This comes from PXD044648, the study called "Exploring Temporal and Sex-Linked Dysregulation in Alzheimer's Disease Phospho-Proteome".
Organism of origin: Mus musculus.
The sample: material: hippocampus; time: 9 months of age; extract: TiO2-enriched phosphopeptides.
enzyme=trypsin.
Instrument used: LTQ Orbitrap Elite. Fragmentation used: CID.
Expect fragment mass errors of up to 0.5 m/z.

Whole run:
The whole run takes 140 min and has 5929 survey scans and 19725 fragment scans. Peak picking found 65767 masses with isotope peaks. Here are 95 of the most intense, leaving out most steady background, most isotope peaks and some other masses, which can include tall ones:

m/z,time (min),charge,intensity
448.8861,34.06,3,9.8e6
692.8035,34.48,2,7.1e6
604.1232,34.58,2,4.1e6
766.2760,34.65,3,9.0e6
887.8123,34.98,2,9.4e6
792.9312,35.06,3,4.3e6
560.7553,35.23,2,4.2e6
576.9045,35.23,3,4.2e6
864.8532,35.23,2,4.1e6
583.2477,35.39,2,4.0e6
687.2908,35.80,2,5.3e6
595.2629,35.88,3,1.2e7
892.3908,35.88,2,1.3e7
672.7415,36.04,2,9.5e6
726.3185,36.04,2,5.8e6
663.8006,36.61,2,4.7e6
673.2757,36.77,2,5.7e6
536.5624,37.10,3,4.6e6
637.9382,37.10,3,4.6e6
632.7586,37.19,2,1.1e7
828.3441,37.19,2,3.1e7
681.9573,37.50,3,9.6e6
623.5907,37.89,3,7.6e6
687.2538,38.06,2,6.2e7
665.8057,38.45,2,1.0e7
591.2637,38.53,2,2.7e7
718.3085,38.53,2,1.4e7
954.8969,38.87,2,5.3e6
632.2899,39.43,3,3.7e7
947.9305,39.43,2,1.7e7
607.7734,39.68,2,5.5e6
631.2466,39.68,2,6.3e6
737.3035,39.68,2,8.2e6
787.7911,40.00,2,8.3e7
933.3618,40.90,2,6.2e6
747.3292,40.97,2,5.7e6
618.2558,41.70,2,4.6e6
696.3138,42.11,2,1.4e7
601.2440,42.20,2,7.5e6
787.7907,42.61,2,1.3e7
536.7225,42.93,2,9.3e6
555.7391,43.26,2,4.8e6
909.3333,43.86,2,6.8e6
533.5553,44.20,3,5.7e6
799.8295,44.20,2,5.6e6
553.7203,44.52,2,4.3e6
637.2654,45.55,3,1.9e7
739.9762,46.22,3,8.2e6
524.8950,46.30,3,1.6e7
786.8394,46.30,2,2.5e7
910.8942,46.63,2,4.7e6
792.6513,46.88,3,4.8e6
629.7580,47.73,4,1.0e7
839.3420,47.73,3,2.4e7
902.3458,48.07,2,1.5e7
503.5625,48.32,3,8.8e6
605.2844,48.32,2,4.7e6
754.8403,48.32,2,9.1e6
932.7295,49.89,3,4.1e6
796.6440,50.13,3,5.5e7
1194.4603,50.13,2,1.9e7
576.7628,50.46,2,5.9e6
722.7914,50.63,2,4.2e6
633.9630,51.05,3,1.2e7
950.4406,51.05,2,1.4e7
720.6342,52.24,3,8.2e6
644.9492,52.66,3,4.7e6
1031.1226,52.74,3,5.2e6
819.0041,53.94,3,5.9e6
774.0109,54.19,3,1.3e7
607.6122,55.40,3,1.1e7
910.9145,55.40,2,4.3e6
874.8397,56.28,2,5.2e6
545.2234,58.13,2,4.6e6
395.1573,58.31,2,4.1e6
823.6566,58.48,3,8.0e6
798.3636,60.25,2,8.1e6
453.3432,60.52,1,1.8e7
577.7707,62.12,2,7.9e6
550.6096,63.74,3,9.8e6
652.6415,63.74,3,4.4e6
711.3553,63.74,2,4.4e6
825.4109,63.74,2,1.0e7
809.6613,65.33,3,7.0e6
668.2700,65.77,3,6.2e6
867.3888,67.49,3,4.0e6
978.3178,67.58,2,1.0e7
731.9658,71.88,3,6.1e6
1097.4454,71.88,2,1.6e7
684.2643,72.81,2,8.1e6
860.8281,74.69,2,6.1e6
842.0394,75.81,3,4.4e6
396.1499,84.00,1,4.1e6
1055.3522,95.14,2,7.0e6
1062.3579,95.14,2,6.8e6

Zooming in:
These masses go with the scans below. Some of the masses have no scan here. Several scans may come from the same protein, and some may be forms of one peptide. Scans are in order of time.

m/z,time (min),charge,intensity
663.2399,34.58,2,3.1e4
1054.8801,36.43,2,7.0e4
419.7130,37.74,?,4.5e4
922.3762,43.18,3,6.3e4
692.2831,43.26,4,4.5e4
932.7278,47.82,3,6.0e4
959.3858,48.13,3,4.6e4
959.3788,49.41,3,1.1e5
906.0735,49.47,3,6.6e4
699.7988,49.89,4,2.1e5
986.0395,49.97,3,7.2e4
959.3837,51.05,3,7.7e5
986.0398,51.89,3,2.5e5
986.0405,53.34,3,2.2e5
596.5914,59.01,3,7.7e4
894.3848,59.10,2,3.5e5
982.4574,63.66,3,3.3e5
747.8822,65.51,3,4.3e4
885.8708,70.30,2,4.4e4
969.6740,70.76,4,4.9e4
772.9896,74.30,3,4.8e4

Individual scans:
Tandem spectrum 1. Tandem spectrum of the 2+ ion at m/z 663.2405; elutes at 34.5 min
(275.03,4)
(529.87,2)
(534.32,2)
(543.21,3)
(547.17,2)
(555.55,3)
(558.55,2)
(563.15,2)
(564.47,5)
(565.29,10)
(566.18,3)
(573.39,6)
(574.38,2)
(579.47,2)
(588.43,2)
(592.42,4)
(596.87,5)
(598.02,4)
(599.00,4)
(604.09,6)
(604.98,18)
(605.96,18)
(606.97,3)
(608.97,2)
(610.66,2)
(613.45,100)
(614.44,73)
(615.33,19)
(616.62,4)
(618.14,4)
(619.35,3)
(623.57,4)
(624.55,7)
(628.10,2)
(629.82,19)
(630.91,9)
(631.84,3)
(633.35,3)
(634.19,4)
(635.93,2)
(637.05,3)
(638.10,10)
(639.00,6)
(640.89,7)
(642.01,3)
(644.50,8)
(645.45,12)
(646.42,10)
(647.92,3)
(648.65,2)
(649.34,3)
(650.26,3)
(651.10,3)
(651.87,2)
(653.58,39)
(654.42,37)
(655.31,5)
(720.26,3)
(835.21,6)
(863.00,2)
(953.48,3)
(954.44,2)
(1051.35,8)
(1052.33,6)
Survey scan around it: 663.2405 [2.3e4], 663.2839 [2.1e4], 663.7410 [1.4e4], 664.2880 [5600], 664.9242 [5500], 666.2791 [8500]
Fragment ions: 605.96 (y4+); 835.21 (y6+ +TQ); 1051.35 (y8+ +SE); 275.03 (b2+ +NC(cam)); 720.26 (b6+); 953.48 (y8-H3PO4+); 606.97 (y4+ isotope); 954.44 (y8-H3PO4+ isotope); 1052.33 (y8+ isotope)
Call: NC(cam)SETQYES(ph)K
Certainty: very likely
From: 14-3-3 protein gamma (Ywhag, P61982)

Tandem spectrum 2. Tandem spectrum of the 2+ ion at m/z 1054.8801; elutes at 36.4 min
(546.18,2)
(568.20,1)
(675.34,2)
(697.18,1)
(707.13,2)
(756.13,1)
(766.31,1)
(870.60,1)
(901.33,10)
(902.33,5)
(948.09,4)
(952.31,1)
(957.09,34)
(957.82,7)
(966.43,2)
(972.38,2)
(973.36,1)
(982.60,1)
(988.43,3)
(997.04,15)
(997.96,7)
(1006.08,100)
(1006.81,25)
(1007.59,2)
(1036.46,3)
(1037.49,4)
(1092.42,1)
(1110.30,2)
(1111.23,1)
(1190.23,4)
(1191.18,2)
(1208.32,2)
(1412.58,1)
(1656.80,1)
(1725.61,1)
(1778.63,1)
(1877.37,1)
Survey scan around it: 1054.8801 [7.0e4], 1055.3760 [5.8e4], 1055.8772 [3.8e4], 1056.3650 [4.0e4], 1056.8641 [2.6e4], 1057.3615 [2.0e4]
Fragment ions: 546.18 (y6+); 675.34 (y7+ +E); 901.33 (y9+ +PE); 697.18 (b5+); 1208.32 (b10+); 1725.61 (y17-H3PO4+); 766.31 (b6-H3PO4+); 952.31 (b8-H3PO4+); 1110.30 (b10-H3PO4+); 1190.23 (b10-H2O+); 1006.08 (p-H3PO4++); 902.33 (y9+ isotope); 1111.23 (b10-H3PO4+ isotope); 1191.18 (b10-H2O+ isotope)
Call: RES(ph)DES(ph)GESAPEEGGEGAR
Certainty: very likely
From: Autophagy-related protein 9A (Atg9a, Q68FE2)

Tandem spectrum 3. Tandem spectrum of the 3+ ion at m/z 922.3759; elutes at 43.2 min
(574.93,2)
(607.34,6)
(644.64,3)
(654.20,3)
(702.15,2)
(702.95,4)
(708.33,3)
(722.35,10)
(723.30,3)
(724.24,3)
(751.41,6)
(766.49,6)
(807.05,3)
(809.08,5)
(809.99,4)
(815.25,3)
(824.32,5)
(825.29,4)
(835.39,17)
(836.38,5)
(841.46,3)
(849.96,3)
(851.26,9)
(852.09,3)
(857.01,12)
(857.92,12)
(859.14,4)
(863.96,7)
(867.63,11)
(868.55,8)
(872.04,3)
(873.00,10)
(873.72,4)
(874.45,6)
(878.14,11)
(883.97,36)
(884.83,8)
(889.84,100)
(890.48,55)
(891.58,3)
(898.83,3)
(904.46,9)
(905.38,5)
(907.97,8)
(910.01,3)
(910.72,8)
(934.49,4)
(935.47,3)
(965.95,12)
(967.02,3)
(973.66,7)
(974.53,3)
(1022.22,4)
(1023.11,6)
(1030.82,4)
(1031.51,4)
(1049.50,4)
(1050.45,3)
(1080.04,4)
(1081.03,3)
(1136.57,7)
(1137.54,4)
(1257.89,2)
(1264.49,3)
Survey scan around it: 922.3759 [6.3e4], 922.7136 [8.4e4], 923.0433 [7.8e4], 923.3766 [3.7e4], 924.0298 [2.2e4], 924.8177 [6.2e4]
Fragment ions: 607.34 (y6+); 722.35 (y7+ +D); 835.39 (y8+ +I); 934.49 (y9+ +V); 1049.50 (y10+ +D); 1136.57 (y11+ +S); 1264.49 (y12+ +Q); 965.95 (b16++); 766.49 (b13-H3PO4++); 867.63 (b15-H3PO4++); 973.66 (b17-H3PO4++); 889.84 (p-H3PO4+++); 723.30 (y7+ isotope); 836.38 (y8+ isotope); 935.47 (y9+ isotope); 1137.54 (y11+ isotope)
Call: LEHSKES(ph)QES(ph)ADQSDVIDSQASSK
Certainty: toss-up
Not ruled out: LEHS(ph)KESQES(ph)ADQSDVIDSQASSK - toss-up
The site of the modification is ambiguous.
From: Osteopontin (Spp1, P10923)

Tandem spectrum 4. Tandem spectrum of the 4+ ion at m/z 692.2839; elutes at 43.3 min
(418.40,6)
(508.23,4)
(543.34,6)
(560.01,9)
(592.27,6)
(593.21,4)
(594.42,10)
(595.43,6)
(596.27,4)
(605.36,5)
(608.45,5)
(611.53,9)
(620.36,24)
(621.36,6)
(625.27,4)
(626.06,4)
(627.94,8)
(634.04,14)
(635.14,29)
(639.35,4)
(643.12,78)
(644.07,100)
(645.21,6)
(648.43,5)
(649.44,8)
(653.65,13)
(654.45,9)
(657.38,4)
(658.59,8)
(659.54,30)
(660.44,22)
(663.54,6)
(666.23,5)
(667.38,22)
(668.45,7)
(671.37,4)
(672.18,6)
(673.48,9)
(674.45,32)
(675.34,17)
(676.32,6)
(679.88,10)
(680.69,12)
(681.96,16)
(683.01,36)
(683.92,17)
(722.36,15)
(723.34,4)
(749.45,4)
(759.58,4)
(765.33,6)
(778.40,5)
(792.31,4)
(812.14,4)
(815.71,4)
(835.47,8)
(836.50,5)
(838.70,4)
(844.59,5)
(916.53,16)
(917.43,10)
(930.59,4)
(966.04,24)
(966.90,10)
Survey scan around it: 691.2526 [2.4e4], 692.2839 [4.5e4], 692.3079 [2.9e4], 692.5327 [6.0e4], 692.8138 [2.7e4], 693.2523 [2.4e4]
Fragment ions: none made
Call: no peptide assigned

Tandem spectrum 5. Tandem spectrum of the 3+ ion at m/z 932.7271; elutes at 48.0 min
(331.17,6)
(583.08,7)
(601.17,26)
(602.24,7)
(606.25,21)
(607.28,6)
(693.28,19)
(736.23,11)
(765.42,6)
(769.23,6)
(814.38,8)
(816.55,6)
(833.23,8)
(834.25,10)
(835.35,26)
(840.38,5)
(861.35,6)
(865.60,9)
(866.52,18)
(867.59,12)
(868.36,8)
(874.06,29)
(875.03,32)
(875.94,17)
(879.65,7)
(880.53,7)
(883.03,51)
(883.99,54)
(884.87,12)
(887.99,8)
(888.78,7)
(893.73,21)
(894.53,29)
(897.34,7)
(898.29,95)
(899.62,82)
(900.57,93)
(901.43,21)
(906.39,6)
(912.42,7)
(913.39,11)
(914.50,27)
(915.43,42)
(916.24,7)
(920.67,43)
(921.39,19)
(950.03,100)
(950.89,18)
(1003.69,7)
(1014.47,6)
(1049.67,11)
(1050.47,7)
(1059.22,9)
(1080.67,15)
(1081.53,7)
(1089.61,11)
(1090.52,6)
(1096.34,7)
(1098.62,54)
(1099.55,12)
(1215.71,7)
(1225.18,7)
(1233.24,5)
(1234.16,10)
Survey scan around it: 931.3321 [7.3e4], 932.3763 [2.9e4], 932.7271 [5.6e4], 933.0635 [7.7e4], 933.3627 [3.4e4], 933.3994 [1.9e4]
Fragment ions: 331.17 (y3+ +SPK); 606.25 (y6+ +STS); 693.28 (y7+ +S); 950.03 (y20++); 1014.47 (y21++ +E); 1098.62 (y23++ +PA); 601.17 (b6+); 769.23 (b8+ +PA); 898.29 (b9+ +E); 834.25 (y9-NH3+); 765.42 (y17-H2O++); 1089.61 (y23-H2O++); 583.08 (b6-H2O+); 1003.69 (b22-H3PO4++); 1049.67 (y23-H3PO4++ or y22++); 899.62 (p-H3PO4+++); 602.24 (b6+ isotope); 607.28 (y6+ isotope)
Call: EAAEAEPAEPSS(ph)PAAEAEGASASSTSSPK
Certainty: toss-up
Not ruled out: EAAEAEPAEPSSPAAEAEGAS(ph)ASSTSSPK - toss-up; EAAEAEPAEPS(ph)SPAAEAEGASASSTSSPK - long shot
The site of the modification is ambiguous.
From: Myristoylated alanine-rich C-kinase substrate (Marcks, P26645)

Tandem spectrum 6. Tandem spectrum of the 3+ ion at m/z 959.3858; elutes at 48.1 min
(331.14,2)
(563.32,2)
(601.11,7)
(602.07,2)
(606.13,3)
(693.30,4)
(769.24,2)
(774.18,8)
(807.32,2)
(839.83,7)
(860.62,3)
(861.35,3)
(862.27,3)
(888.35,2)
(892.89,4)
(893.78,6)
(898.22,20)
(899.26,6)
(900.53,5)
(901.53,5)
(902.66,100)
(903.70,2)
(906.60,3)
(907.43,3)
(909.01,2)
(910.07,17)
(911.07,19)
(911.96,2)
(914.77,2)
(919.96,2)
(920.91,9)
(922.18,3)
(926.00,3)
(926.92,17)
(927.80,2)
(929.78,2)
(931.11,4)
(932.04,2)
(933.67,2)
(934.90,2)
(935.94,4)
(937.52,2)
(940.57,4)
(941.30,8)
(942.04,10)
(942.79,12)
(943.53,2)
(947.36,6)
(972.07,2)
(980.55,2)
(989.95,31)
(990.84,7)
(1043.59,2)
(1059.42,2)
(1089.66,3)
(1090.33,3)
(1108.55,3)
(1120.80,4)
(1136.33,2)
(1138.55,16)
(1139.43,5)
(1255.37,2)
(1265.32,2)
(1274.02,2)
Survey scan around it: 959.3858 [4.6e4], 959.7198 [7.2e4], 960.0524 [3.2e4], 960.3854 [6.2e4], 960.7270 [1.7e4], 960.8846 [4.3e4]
Fragment ions: 606.13 (y6+); 693.30 (y7+ +S); 1059.42 (y11+); 989.95 (y20++); 1138.55 (y23++ +PAE); 601.11 (b6+); 769.24 (b8+ +PA); 898.22 (b9+ +E); 926.92 (p-H3PO4+++); 602.07 (b6+ isotope); 899.26 (b9+ isotope)
Call: EAAEAEPAEPSS(ph)PAAEAEGAS(ph)ASSTSSPK
Certainty: long shot
Not ruled out: EAAEAEPAEPS(ph)S(ph)PAAEAEGASASSTSSPK - long shot; EAAEAEPAEPS(ph)SPAAEAEGAS(ph)ASSTSSPK - long shot
The site of the modification is ambiguous.
From: Myristoylated alanine-rich C-kinase substrate (Marcks, P26645), if the peptide is right

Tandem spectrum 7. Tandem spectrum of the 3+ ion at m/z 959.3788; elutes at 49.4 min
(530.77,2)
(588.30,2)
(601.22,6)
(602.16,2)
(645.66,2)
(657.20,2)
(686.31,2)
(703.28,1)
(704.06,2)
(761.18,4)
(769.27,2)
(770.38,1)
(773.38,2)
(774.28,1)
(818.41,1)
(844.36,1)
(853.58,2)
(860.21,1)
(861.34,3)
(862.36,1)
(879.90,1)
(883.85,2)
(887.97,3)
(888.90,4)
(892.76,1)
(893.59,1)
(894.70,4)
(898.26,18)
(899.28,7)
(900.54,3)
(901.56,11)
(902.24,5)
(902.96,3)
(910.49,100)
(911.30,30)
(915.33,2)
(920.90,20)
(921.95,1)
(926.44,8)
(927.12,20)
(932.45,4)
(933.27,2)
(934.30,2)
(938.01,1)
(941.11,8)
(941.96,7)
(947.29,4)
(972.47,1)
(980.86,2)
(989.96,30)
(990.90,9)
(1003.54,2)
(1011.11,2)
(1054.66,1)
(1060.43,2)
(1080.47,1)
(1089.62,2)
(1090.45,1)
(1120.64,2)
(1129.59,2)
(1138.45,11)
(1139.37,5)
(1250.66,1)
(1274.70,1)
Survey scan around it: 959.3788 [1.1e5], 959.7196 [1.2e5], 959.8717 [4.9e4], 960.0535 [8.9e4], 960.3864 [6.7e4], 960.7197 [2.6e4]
Fragment ions: 686.31 (y6+); 773.38 (y7+ +S); 989.96 (y20++); 1138.45 (y23++ +PAE); 601.22 (b6+); 932.45 (y19-H2O++); 941.11 (y20-H3PO4++); 1089.62 (y23-H3PO4++); 1129.59 (y23-H2O++); 900.54 (b18-H2O++); 898.26 (b9+ or y18++); 927.12 (p-H3PO4+++); 602.16 (b6+ isotope); 774.28 (y7+ isotope)
Call: EAAEAEPAEPSS(ph)PAAEAEGASASSTSS(ph)PK
Certainty: toss-up
Not ruled out: EAAEAEPAEPS(ph)SPAAEAEGASASSTSS(ph)PK - long shot; EAAEAEPAEPSS(ph)PAAEAEGASASSTS(ph)SPK - long shot; EAAEAEPAEPSSPAAEAEGAS(ph)ASSTSS(ph)PK - long shot
The site of the modification is ambiguous.
From: Myristoylated alanine-rich C-kinase substrate (Marcks, P26645), if the peptide is right

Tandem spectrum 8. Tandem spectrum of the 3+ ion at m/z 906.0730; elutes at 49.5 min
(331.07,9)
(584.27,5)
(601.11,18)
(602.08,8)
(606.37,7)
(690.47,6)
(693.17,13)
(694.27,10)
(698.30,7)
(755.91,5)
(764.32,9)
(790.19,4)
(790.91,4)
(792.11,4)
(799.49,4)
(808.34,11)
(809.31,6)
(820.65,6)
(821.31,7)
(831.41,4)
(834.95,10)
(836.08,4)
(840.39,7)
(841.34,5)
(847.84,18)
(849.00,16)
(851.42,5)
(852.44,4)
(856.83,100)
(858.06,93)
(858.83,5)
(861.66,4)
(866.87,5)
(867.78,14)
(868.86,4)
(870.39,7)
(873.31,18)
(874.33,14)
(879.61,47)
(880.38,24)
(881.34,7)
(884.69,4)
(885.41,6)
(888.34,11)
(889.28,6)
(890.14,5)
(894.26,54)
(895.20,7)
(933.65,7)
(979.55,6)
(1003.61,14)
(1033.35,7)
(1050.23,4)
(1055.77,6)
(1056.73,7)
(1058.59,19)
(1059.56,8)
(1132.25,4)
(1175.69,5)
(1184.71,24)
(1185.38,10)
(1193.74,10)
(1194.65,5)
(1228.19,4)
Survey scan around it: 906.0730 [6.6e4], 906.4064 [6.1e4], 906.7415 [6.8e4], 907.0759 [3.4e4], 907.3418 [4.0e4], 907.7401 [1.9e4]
Fragment ions: 331.07 (y3+ +SPK); 606.37 (y6+ +STS); 693.17 (y7+ +S); 764.32 (y8+ +A); 851.42 (y9+ +S); 979.55 (y11+ +GA); 690.47 (y15++); 1058.59 (y23++); 601.11 (b6+); 698.30 (b7+ +P); 1193.74 (b26++); 1003.61 (b22-H2O++); 1184.71 (b26-H2O++); 602.08 (b6+ isotope)
Call: EAAEAEPAEPSSPAAEAEGASASSTSSPK
Certainty: very likely
From: Myristoylated alanine-rich C-kinase substrate (Marcks, P26645)

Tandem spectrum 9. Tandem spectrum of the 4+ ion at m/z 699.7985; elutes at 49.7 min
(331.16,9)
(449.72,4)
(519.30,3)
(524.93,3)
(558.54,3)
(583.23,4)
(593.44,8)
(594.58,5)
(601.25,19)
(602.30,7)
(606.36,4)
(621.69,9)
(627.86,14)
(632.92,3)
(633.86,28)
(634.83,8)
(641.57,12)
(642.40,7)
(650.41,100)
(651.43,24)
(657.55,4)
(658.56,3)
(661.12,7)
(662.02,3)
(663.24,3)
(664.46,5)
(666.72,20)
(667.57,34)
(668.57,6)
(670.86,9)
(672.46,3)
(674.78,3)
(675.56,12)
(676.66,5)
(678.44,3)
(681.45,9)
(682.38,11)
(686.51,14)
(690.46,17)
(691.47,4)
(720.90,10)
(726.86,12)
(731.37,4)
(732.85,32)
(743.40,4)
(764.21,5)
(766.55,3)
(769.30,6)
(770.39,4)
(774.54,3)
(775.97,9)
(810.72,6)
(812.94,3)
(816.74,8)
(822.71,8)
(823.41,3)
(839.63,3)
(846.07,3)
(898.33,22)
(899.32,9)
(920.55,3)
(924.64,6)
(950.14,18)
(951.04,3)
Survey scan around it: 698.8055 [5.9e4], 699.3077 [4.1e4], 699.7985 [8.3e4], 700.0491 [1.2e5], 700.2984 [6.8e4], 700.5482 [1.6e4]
Compared with scan 8, this peptide measures about 79.97 Da heavier. Recurring here: scan 8's b6+, y3+, y6+, y8+ and y15++.
Fragment ions: 331.16 (y3+ +SPK); 519.30 (y5+ +TS); 606.36 (y6+ +S); 764.21 (y8+ +AS); 690.46 (y15++); 774.54 (y17++ +PA); 950.14 (y20++ +PSS(ph)); 601.25 (b6+); 769.30 (b8+ +PA); 898.33 (b9+ +E); 681.45 (y15-H2O++); 583.23 (b6-H2O+); 675.56 (p-H3PO4++++); 602.30 (b6+ isotope); 899.32 (b9+ isotope)
Call: EAAEAEPAEPSS(ph)PAAEAEGASASSTSSPK
Certainty: toss-up
Not ruled out: EAAEAEPAEPS(ph)SPAAEAEGASASSTSSPK - long shot; EAAEAEPAEPSSPAAEAEGAS(ph)ASSTSSPK - long shot
The site of the modification is ambiguous.
From: Myristoylated alanine-rich C-kinase substrate (Marcks, P26645)

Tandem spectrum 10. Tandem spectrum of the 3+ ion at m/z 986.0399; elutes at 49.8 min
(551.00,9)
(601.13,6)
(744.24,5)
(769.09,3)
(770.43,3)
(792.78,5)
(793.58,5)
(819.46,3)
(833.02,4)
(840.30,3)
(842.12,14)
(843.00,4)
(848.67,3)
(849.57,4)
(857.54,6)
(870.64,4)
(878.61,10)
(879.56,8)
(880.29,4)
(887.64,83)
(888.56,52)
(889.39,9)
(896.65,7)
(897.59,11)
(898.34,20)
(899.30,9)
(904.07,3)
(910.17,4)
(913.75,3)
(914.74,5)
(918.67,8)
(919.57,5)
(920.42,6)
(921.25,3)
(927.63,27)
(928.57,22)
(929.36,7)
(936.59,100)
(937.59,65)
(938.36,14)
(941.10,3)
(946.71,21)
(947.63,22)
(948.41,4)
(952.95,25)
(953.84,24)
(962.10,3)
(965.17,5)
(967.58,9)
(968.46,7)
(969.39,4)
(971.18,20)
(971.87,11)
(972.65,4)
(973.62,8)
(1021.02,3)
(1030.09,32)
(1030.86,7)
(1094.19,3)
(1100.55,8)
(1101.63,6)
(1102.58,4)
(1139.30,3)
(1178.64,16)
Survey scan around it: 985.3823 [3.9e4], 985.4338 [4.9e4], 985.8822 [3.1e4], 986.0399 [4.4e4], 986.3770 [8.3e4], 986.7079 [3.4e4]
Fragment ions: none made
Call: none found

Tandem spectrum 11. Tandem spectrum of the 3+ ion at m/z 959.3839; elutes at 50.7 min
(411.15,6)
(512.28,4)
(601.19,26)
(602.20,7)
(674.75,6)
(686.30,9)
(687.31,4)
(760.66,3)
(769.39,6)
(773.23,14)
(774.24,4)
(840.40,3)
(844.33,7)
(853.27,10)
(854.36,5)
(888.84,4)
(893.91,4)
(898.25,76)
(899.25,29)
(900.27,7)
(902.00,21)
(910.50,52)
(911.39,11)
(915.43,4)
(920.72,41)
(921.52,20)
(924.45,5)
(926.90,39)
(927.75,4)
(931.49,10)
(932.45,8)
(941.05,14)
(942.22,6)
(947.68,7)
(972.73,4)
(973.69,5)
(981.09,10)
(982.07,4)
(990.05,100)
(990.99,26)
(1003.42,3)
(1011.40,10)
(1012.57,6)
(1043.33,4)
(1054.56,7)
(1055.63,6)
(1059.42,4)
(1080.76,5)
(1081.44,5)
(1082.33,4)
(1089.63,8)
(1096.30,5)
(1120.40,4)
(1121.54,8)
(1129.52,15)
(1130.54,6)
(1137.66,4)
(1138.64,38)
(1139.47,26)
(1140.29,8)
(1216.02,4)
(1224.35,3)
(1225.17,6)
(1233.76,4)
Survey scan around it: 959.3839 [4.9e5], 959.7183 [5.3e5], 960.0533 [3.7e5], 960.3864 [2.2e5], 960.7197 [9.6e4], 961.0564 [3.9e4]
Fragment ions: 411.15 (y3+ +S(ph)PK); 686.30 (y6+ +STS); 773.23 (y7+ +S); 844.33 (y8+ +A); 931.49 (y9+ +S); 1059.42 (y11+ +GA); 990.05 (y20++); 1138.64 (y23++ +PAE); 601.19 (b6+); 769.39 (b8+ +PA); 981.09 (y20-H2O++); 1129.52 (y23-H2O++); 924.45 (b20-H3PO4++); 1003.42 (b22-H3PO4++); 898.25 (b9+ or y18++); 941.05 (y20-H3PO4++ or y19++); 926.90 (p-H3PO4+++); 602.20 (b6+ isotope); 687.31 (y6+ isotope); 774.24 (y7+ isotope); 932.45 (y9+ isotope)
Call: EAAEAEPAEPSS(ph)PAAEAEGASASSTSS(ph)PK
Certainty: likely
Not ruled out: EAAEAEPAEPS(ph)SPAAEAEGASASSTSS(ph)PK - long shot; EAAEAEPAEPSS(ph)PAAEAEGASASSTS(ph)SPK - long shot
The site of the modification is ambiguous.
From: Myristoylated alanine-rich C-kinase substrate (Marcks, P26645), if the peptide is right

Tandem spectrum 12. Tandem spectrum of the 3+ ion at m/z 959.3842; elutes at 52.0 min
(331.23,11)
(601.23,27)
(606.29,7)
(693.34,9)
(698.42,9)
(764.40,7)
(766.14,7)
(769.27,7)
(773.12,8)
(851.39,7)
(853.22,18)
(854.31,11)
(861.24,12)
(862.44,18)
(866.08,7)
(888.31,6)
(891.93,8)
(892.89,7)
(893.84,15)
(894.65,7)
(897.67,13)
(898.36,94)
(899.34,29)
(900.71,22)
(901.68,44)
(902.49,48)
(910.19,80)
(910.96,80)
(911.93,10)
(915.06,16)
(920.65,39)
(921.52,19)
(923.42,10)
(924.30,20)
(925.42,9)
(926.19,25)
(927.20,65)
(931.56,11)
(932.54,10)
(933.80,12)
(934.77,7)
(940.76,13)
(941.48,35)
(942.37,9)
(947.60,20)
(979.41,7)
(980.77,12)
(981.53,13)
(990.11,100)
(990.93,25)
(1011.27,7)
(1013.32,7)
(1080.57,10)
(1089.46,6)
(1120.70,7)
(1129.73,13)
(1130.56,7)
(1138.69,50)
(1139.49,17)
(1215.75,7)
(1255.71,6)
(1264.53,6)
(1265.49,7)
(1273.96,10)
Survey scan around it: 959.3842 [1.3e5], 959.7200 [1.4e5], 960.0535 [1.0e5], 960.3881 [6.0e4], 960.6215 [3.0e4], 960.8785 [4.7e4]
Fragment ions: 331.23 (y3+ +SPK); 606.29 (y6+ +STS); 693.34 (y7+ +S); 764.40 (y8+ +A); 851.39 (y9+ +S); 979.41 (y11+ +GA); 941.48 (y19++); 990.11 (y20++ +P); 1138.69 (y23++ +PAE); 601.23 (b6+); 698.42 (b7+ +P); 769.27 (b8+ +A); 898.36 (b9+ +E); 1013.32 (b20++); 1273.96 (b26++); 1089.46 (y23-H3PO4++); 900.71 (b18-H3PO4++); 1264.53 (b26-H2O++); 927.20 (p-H3PO4+++); 899.34 (b9+ isotope)
Call: EAAEAEPAEPS(ph)S(ph)PAAEAEGASASSTSSPK
Certainty: long shot
Not ruled out: EAAEAEPAEPSS(ph)PAAEAEGAS(ph)ASSTSSPK - long shot; EAAEAEPAEPSSPAAEAEGASASS(ph)TSS(ph)PK - long shot; EAAEAEPAEPSSPAAEAEGASASSTS(ph)S(ph)PK - long shot
The site of the modification is ambiguous.
From: Myristoylated alanine-rich C-kinase substrate (Marcks, P26645), if the peptide is right

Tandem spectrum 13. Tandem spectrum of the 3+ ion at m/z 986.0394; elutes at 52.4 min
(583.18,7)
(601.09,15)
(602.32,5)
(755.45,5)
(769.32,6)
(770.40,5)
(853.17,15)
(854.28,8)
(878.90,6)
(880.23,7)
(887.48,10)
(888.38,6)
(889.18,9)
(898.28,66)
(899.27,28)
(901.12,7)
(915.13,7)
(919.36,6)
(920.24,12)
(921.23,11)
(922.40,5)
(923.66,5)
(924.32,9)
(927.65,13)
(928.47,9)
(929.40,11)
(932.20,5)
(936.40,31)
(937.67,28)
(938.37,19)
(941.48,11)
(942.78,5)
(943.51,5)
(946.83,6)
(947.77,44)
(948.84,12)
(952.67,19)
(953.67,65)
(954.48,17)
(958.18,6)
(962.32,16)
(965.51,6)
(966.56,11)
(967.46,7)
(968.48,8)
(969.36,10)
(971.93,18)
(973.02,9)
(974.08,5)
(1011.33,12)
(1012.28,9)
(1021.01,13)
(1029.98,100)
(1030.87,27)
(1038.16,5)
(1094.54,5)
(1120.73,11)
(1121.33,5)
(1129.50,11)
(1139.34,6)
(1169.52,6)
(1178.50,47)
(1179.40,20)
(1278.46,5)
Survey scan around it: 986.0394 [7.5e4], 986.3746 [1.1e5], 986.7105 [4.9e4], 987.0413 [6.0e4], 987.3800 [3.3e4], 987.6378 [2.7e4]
Fragment ions: 853.17 (y7+); 924.32 (y8+ +A); 1011.33 (y9+ +S); 1139.34 (y11+ +GA); 1029.98 (y20++); 1094.54 (y21++ +E); 1178.50 (y23++ +PA); 1278.46 (y25++ +AE); 601.09 (b6+); 769.32 (b8+ +PA); 898.28 (b9+ +E); 932.20 (y19-H3PO4++); 583.18 (b6-H2O+); 880.23 (b9-H2O+); 889.18 (b19-H3PO4++ or y18-H3PO4++); 937.67 (y18++ or b19++); 953.67 (p-H3PO4+++); 899.27 (b9+ isotope); 1012.28 (y9+ isotope)
Call: EAAEAEPAEPSS(ph)PAAEAEGASAS(ph)STSS(ph)PK
Certainty: long shot
Not ruled out: EAAEAEPAEPSS(ph)PAAEAEGASASS(ph)TSS(ph)PK - long shot; EAAEAEPAEPSS(ph)PAAEAEGASASSTS(ph)S(ph)PK - long shot; EAAEAEPAEPSS(ph)PAAEAEGAS(ph)ASSTSS(ph)PK - long shot
The site of the modification is ambiguous.
From: Myristoylated alanine-rich C-kinase substrate (Marcks, P26645), if the peptide is right

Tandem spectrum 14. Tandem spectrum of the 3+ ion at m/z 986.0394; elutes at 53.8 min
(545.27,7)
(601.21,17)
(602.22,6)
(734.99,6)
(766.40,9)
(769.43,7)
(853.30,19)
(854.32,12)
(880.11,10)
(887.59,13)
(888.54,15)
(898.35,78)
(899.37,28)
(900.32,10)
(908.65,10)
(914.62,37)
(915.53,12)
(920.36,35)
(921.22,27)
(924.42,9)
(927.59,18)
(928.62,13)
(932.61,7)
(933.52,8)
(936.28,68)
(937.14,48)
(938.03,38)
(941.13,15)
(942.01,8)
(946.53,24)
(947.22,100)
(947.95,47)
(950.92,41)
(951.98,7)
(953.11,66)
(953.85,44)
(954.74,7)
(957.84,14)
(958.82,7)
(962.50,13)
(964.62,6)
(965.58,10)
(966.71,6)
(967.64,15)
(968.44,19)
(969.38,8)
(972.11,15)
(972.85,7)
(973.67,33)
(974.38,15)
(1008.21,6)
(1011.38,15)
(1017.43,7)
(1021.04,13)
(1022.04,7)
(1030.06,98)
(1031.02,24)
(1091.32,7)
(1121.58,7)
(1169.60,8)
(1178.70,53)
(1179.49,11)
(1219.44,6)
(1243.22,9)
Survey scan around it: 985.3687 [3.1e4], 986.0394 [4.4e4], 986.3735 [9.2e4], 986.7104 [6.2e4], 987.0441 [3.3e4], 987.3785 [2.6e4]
Fragment ions: 853.30 (y7+); 1011.38 (y9+ +SA); 734.99 (y14++); 1030.06 (y20++); 1178.70 (y23++ +PAE); 1243.22 (y24++ +E); 601.21 (b6+); 769.43 (b8+ +PA); 898.35 (b9+ +E); 973.67 (b20++); 932.61 (y19-H3PO4++); 1021.04 (y20-H2O++); 1169.60 (y23-H2O++); 964.62 (b20-H2O++); 924.42 (y8+ or b20-H3PO4++); 953.11 (p-H3PO4+++); 602.22 (b6+ isotope); 899.37 (b9+ isotope)
Call: EAAEAEPAEPSS(ph)PAAEAEGASAS(ph)STSS(ph)PK
Certainty: long shot
Not ruled out: EAAEAEPAEPSS(ph)PAAEAEGASASS(ph)TSS(ph)PK - long shot; EAAEAEPAEPSS(ph)PAAEAEGASASSTS(ph)S(ph)PK - long shot; EAAEAEPAEPSS(ph)PAAEAEGASASST(ph)SS(ph)PK - long shot
The site of the modification is ambiguous.
From: Myristoylated alanine-rich C-kinase substrate (Marcks, P26645), if the peptide is right

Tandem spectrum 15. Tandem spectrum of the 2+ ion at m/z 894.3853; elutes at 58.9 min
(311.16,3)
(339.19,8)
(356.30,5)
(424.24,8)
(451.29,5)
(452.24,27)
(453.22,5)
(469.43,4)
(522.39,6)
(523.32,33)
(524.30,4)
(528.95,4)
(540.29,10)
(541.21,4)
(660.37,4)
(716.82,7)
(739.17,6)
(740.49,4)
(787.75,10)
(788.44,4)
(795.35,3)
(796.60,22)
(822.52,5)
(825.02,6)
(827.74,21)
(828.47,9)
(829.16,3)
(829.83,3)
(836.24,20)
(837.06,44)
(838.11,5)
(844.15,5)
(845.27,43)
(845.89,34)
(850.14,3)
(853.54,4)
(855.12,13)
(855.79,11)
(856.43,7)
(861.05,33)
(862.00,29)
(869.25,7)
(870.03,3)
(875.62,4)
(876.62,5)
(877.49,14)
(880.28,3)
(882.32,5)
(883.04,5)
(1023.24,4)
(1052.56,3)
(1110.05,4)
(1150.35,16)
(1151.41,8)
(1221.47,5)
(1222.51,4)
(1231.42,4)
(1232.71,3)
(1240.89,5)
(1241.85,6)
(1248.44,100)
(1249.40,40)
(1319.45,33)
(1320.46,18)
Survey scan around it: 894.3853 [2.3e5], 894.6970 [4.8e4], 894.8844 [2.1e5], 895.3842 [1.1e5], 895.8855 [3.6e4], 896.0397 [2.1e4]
Fragment ions: 739.17 (y5+); 1023.24 (y8+ +NAV); 1248.44 (y10+ +PQ); 1319.45 (y11+ +A); 660.37 (y11++); 716.82 (y12++ +L); 356.30 (b3+ +QNL); 469.43 (b4+ +L); 540.29 (b5+ +A); 1150.35 (y10-H3PO4+); 1231.42 (y10-NH3+); 1221.47 (y11-H3PO4+); 339.19 (b3-NH3+); 451.29 (b4-H2O+); 452.24 (b4-NH3+); 522.39 (b5-H2O+); 523.32 (b5-NH3+); 845.27 (p-H3PO4++); 453.22 (b4-NH3+ isotope); 524.30 (b5-NH3+ isotope); 541.21 (b5+ isotope); 1222.51 (y11-H3PO4+ isotope); 1249.40 (y10+ isotope); 1320.46 (y11+ isotope)
Call: QNLLAPQNAVS(ph)S(ph)EEK
Certainty: near certain
From: Osteopontin (Spp1, P10923)

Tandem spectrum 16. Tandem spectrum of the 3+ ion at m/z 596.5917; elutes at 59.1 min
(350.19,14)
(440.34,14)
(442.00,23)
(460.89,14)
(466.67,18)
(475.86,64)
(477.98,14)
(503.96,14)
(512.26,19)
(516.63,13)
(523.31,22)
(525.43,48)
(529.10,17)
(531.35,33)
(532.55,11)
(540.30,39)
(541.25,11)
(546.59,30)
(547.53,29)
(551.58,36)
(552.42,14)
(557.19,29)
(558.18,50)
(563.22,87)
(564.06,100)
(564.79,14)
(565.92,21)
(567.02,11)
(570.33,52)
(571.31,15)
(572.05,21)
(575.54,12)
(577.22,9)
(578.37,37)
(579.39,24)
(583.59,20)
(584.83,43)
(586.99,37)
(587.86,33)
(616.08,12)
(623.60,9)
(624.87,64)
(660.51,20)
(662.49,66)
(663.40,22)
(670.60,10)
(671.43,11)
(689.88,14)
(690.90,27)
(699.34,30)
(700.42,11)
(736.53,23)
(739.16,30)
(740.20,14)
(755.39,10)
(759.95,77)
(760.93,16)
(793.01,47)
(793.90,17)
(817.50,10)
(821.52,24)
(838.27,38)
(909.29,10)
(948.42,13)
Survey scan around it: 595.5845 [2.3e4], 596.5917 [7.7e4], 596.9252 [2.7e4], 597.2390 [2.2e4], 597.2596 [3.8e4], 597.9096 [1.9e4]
The same neutral mass as scan 15, in a different charge state and at about the same time. Shared peaks include that scan's b5+, y5+ and y11++.
Fragment ions: 572.05 (y4+); 739.16 (y5+ +S(ph)); 838.27 (y6+ +V); 909.29 (y7+ +A); 624.87 (y10++ +PQN); 660.51 (y11++ +A); 540.30 (b5+); 440.34 (b8++ +PQN); 475.86 (b9++ +A); 525.43 (b10++ +V); 523.31 (b5-NH3+); 512.26 (y8++ or a5+); 821.52 (b14++ or y14-H2O++); 564.06 (p-H3PO4+++); 541.25 (b5+ isotope)
Call: QNLLAPQNAVS(ph)S(ph)EEK
Certainty: near certain
From: Osteopontin (Spp1, P10923)

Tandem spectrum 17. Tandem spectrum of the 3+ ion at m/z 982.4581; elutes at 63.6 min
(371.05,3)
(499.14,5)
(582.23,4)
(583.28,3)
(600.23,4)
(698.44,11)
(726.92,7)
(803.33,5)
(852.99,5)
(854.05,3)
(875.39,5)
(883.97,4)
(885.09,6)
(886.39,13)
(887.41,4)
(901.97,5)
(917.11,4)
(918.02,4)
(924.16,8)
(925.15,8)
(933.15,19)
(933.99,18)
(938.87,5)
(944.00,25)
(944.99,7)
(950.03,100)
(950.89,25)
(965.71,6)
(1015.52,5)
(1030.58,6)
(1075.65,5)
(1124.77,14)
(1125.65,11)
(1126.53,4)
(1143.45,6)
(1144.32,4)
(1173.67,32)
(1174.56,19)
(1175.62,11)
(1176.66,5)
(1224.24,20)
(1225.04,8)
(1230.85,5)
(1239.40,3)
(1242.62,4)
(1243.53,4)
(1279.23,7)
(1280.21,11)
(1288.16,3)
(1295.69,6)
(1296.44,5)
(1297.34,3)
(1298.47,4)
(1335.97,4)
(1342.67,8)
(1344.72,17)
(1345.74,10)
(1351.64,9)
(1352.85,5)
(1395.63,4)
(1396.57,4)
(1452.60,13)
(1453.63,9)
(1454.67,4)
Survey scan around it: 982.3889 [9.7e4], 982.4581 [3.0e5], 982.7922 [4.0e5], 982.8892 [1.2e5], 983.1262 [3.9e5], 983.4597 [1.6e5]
Fragment ions: none made
Call: no peptide assigned

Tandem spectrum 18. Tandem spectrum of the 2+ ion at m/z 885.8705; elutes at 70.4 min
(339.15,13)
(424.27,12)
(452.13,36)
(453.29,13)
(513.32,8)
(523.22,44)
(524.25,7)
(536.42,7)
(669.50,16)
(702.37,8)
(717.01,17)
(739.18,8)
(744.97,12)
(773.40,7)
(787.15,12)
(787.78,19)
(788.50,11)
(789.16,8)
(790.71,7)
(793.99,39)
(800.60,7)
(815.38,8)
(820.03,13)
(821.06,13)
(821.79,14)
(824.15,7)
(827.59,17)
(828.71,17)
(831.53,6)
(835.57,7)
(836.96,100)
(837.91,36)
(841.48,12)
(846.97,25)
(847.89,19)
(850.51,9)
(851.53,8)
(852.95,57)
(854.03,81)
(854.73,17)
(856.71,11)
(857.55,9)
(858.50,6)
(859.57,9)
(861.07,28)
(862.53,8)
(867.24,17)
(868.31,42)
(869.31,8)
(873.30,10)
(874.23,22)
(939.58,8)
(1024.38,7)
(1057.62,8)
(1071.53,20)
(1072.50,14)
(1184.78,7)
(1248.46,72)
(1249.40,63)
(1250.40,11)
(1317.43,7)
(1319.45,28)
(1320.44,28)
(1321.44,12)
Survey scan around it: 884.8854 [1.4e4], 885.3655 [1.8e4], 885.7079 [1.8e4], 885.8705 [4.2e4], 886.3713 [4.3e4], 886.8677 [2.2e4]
Against scan 15, this peptide measures about 17.03 Da lighter. The peaks in common include scan 15's y5+, y10+, y11+ and y12++. Shifted by that mass: scan 15's b3+ to 339.15, b4+ to 452.13, b5+ to 523.22.
Fragment ions: 739.18 (y5+); 1248.46 (y10+); 1319.45 (y11+ +A); 717.01 (y12++ +L); 773.40 (y13++ +L); 339.15 (b3+ +(pyro)-QNL); 452.13 (b4+ +L); 523.22 (b5+ +A); 862.53 (b8+ +PQN); 424.27 (a4+); 836.96 (p-H3PO4++); 453.29 (b4+ isotope); 524.25 (b5+ isotope); 1249.40 (y10+ isotope); 1320.44 (y11+ isotope)
Call: (pyro)-QNLLAPQNAVS(ph)S(ph)EEK
Certainty: near certain
From: Osteopontin (Spp1, P10923)

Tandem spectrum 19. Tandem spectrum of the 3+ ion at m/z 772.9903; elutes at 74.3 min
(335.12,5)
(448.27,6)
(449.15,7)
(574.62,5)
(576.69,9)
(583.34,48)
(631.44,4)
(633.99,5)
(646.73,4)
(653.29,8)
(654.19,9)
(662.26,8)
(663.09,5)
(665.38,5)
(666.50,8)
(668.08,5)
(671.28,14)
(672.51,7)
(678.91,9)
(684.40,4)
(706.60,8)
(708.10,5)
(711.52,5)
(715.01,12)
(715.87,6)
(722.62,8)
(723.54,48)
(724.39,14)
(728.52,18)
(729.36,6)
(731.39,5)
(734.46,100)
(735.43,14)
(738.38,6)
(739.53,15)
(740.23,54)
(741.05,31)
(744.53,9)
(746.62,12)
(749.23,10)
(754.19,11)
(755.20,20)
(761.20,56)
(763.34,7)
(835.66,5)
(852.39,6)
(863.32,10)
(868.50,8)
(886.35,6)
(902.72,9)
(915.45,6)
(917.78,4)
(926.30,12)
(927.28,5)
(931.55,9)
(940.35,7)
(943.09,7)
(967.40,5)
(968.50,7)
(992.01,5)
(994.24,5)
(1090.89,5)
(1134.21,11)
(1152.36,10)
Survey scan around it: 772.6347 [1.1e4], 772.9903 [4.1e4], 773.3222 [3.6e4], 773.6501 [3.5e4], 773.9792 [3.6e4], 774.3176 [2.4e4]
Fragment ions: 335.12 (y3+ +STK); 448.27 (y4+ +L); 852.39 (y8+); 967.40 (y9+ +D); 583.34 (y11++ +PT); 633.99 (y12++ +T); 662.26 (y13++ +G); 994.24 (b9+); 1152.36 (b11+ +GT); 992.01 (b19++); 631.44 (y6-NH3+); 684.40 (b14-H3PO4++); 926.30 (b18-H2O++); 943.09 (b19-H3PO4++); 576.69 (b11++ or b12-H3PO4++); 740.23 (p-H3PO4+++)
Call: AAS(ph)ADS(ph)TTEGTPTDGFTVLSTK
Certainty: likely
From: Core histone macro-H2A.1 (Macroh2a1, Q9QZQ8), if the peptide is right

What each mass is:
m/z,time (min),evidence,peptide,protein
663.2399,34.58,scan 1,NC(cam)SETQYES(ph)K,Ywhag
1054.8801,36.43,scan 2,RES(ph)DES(ph)GESAPEEGGEGAR,Atg9a
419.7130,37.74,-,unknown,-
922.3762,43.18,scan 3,LEHSKES(ph)QES(ph)ADQSDVIDSQASSK (site uncertain),Spp1
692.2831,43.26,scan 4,unknown,-
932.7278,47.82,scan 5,EAAEAEPAEPSS(ph)PAAEAEGASASSTSSPK (site uncertain),Marcks
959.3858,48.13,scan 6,EAAEAEPAEPSS(ph)PAAEAEGAS(ph)ASSTSSPK (only a guess),"Marcks, if the peptide is right"
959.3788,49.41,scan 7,EAAEAEPAEPSS(ph)PAAEAEGASASSTSS(ph)PK (only a guess),"Marcks, if the peptide is right"
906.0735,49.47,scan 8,EAAEAEPAEPSSPAAEAEGASASSTSSPK,Marcks
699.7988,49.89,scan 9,EAAEAEPAEPSS(ph)PAAEAEGASASSTSSPK (site uncertain),Marcks
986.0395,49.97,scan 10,unknown,-
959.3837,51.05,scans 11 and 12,EAAEAEPAEPSS(ph)PAAEAEGASASSTSS(ph)PK (uncertain),"Marcks, if the peptide is right"
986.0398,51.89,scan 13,EAAEAEPAEPSS(ph)PAAEAEGASAS(ph)STSS(ph)PK (only a guess),"Marcks, if the peptide is right"
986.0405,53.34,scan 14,EAAEAEPAEPSS(ph)PAAEAEGASAS(ph)STSS(ph)PK (only a guess),"Marcks, if the peptide is right"
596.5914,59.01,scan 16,QNLLAPQNAVS(ph)S(ph)EEK,Spp1
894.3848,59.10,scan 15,QNLLAPQNAVS(ph)S(ph)EEK,Spp1
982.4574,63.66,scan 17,unknown,-
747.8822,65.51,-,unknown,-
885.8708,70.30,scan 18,(pyro)-QNLLAPQNAVS(ph)S(ph)EEK,Spp1
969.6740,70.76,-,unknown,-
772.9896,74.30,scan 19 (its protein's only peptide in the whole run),AAS(ph)ADS(ph)TTEGTPTDGFTVLSTK (uncertain),"Macroh2a1, if the peptide is right (rests on one peptide)"

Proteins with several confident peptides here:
- Scans 3, 15, 16 and 18: 2 peptides of Osteopontin (Spp1, P10923). These scans cover residues 51-65 and 225-248 of its 294 residues.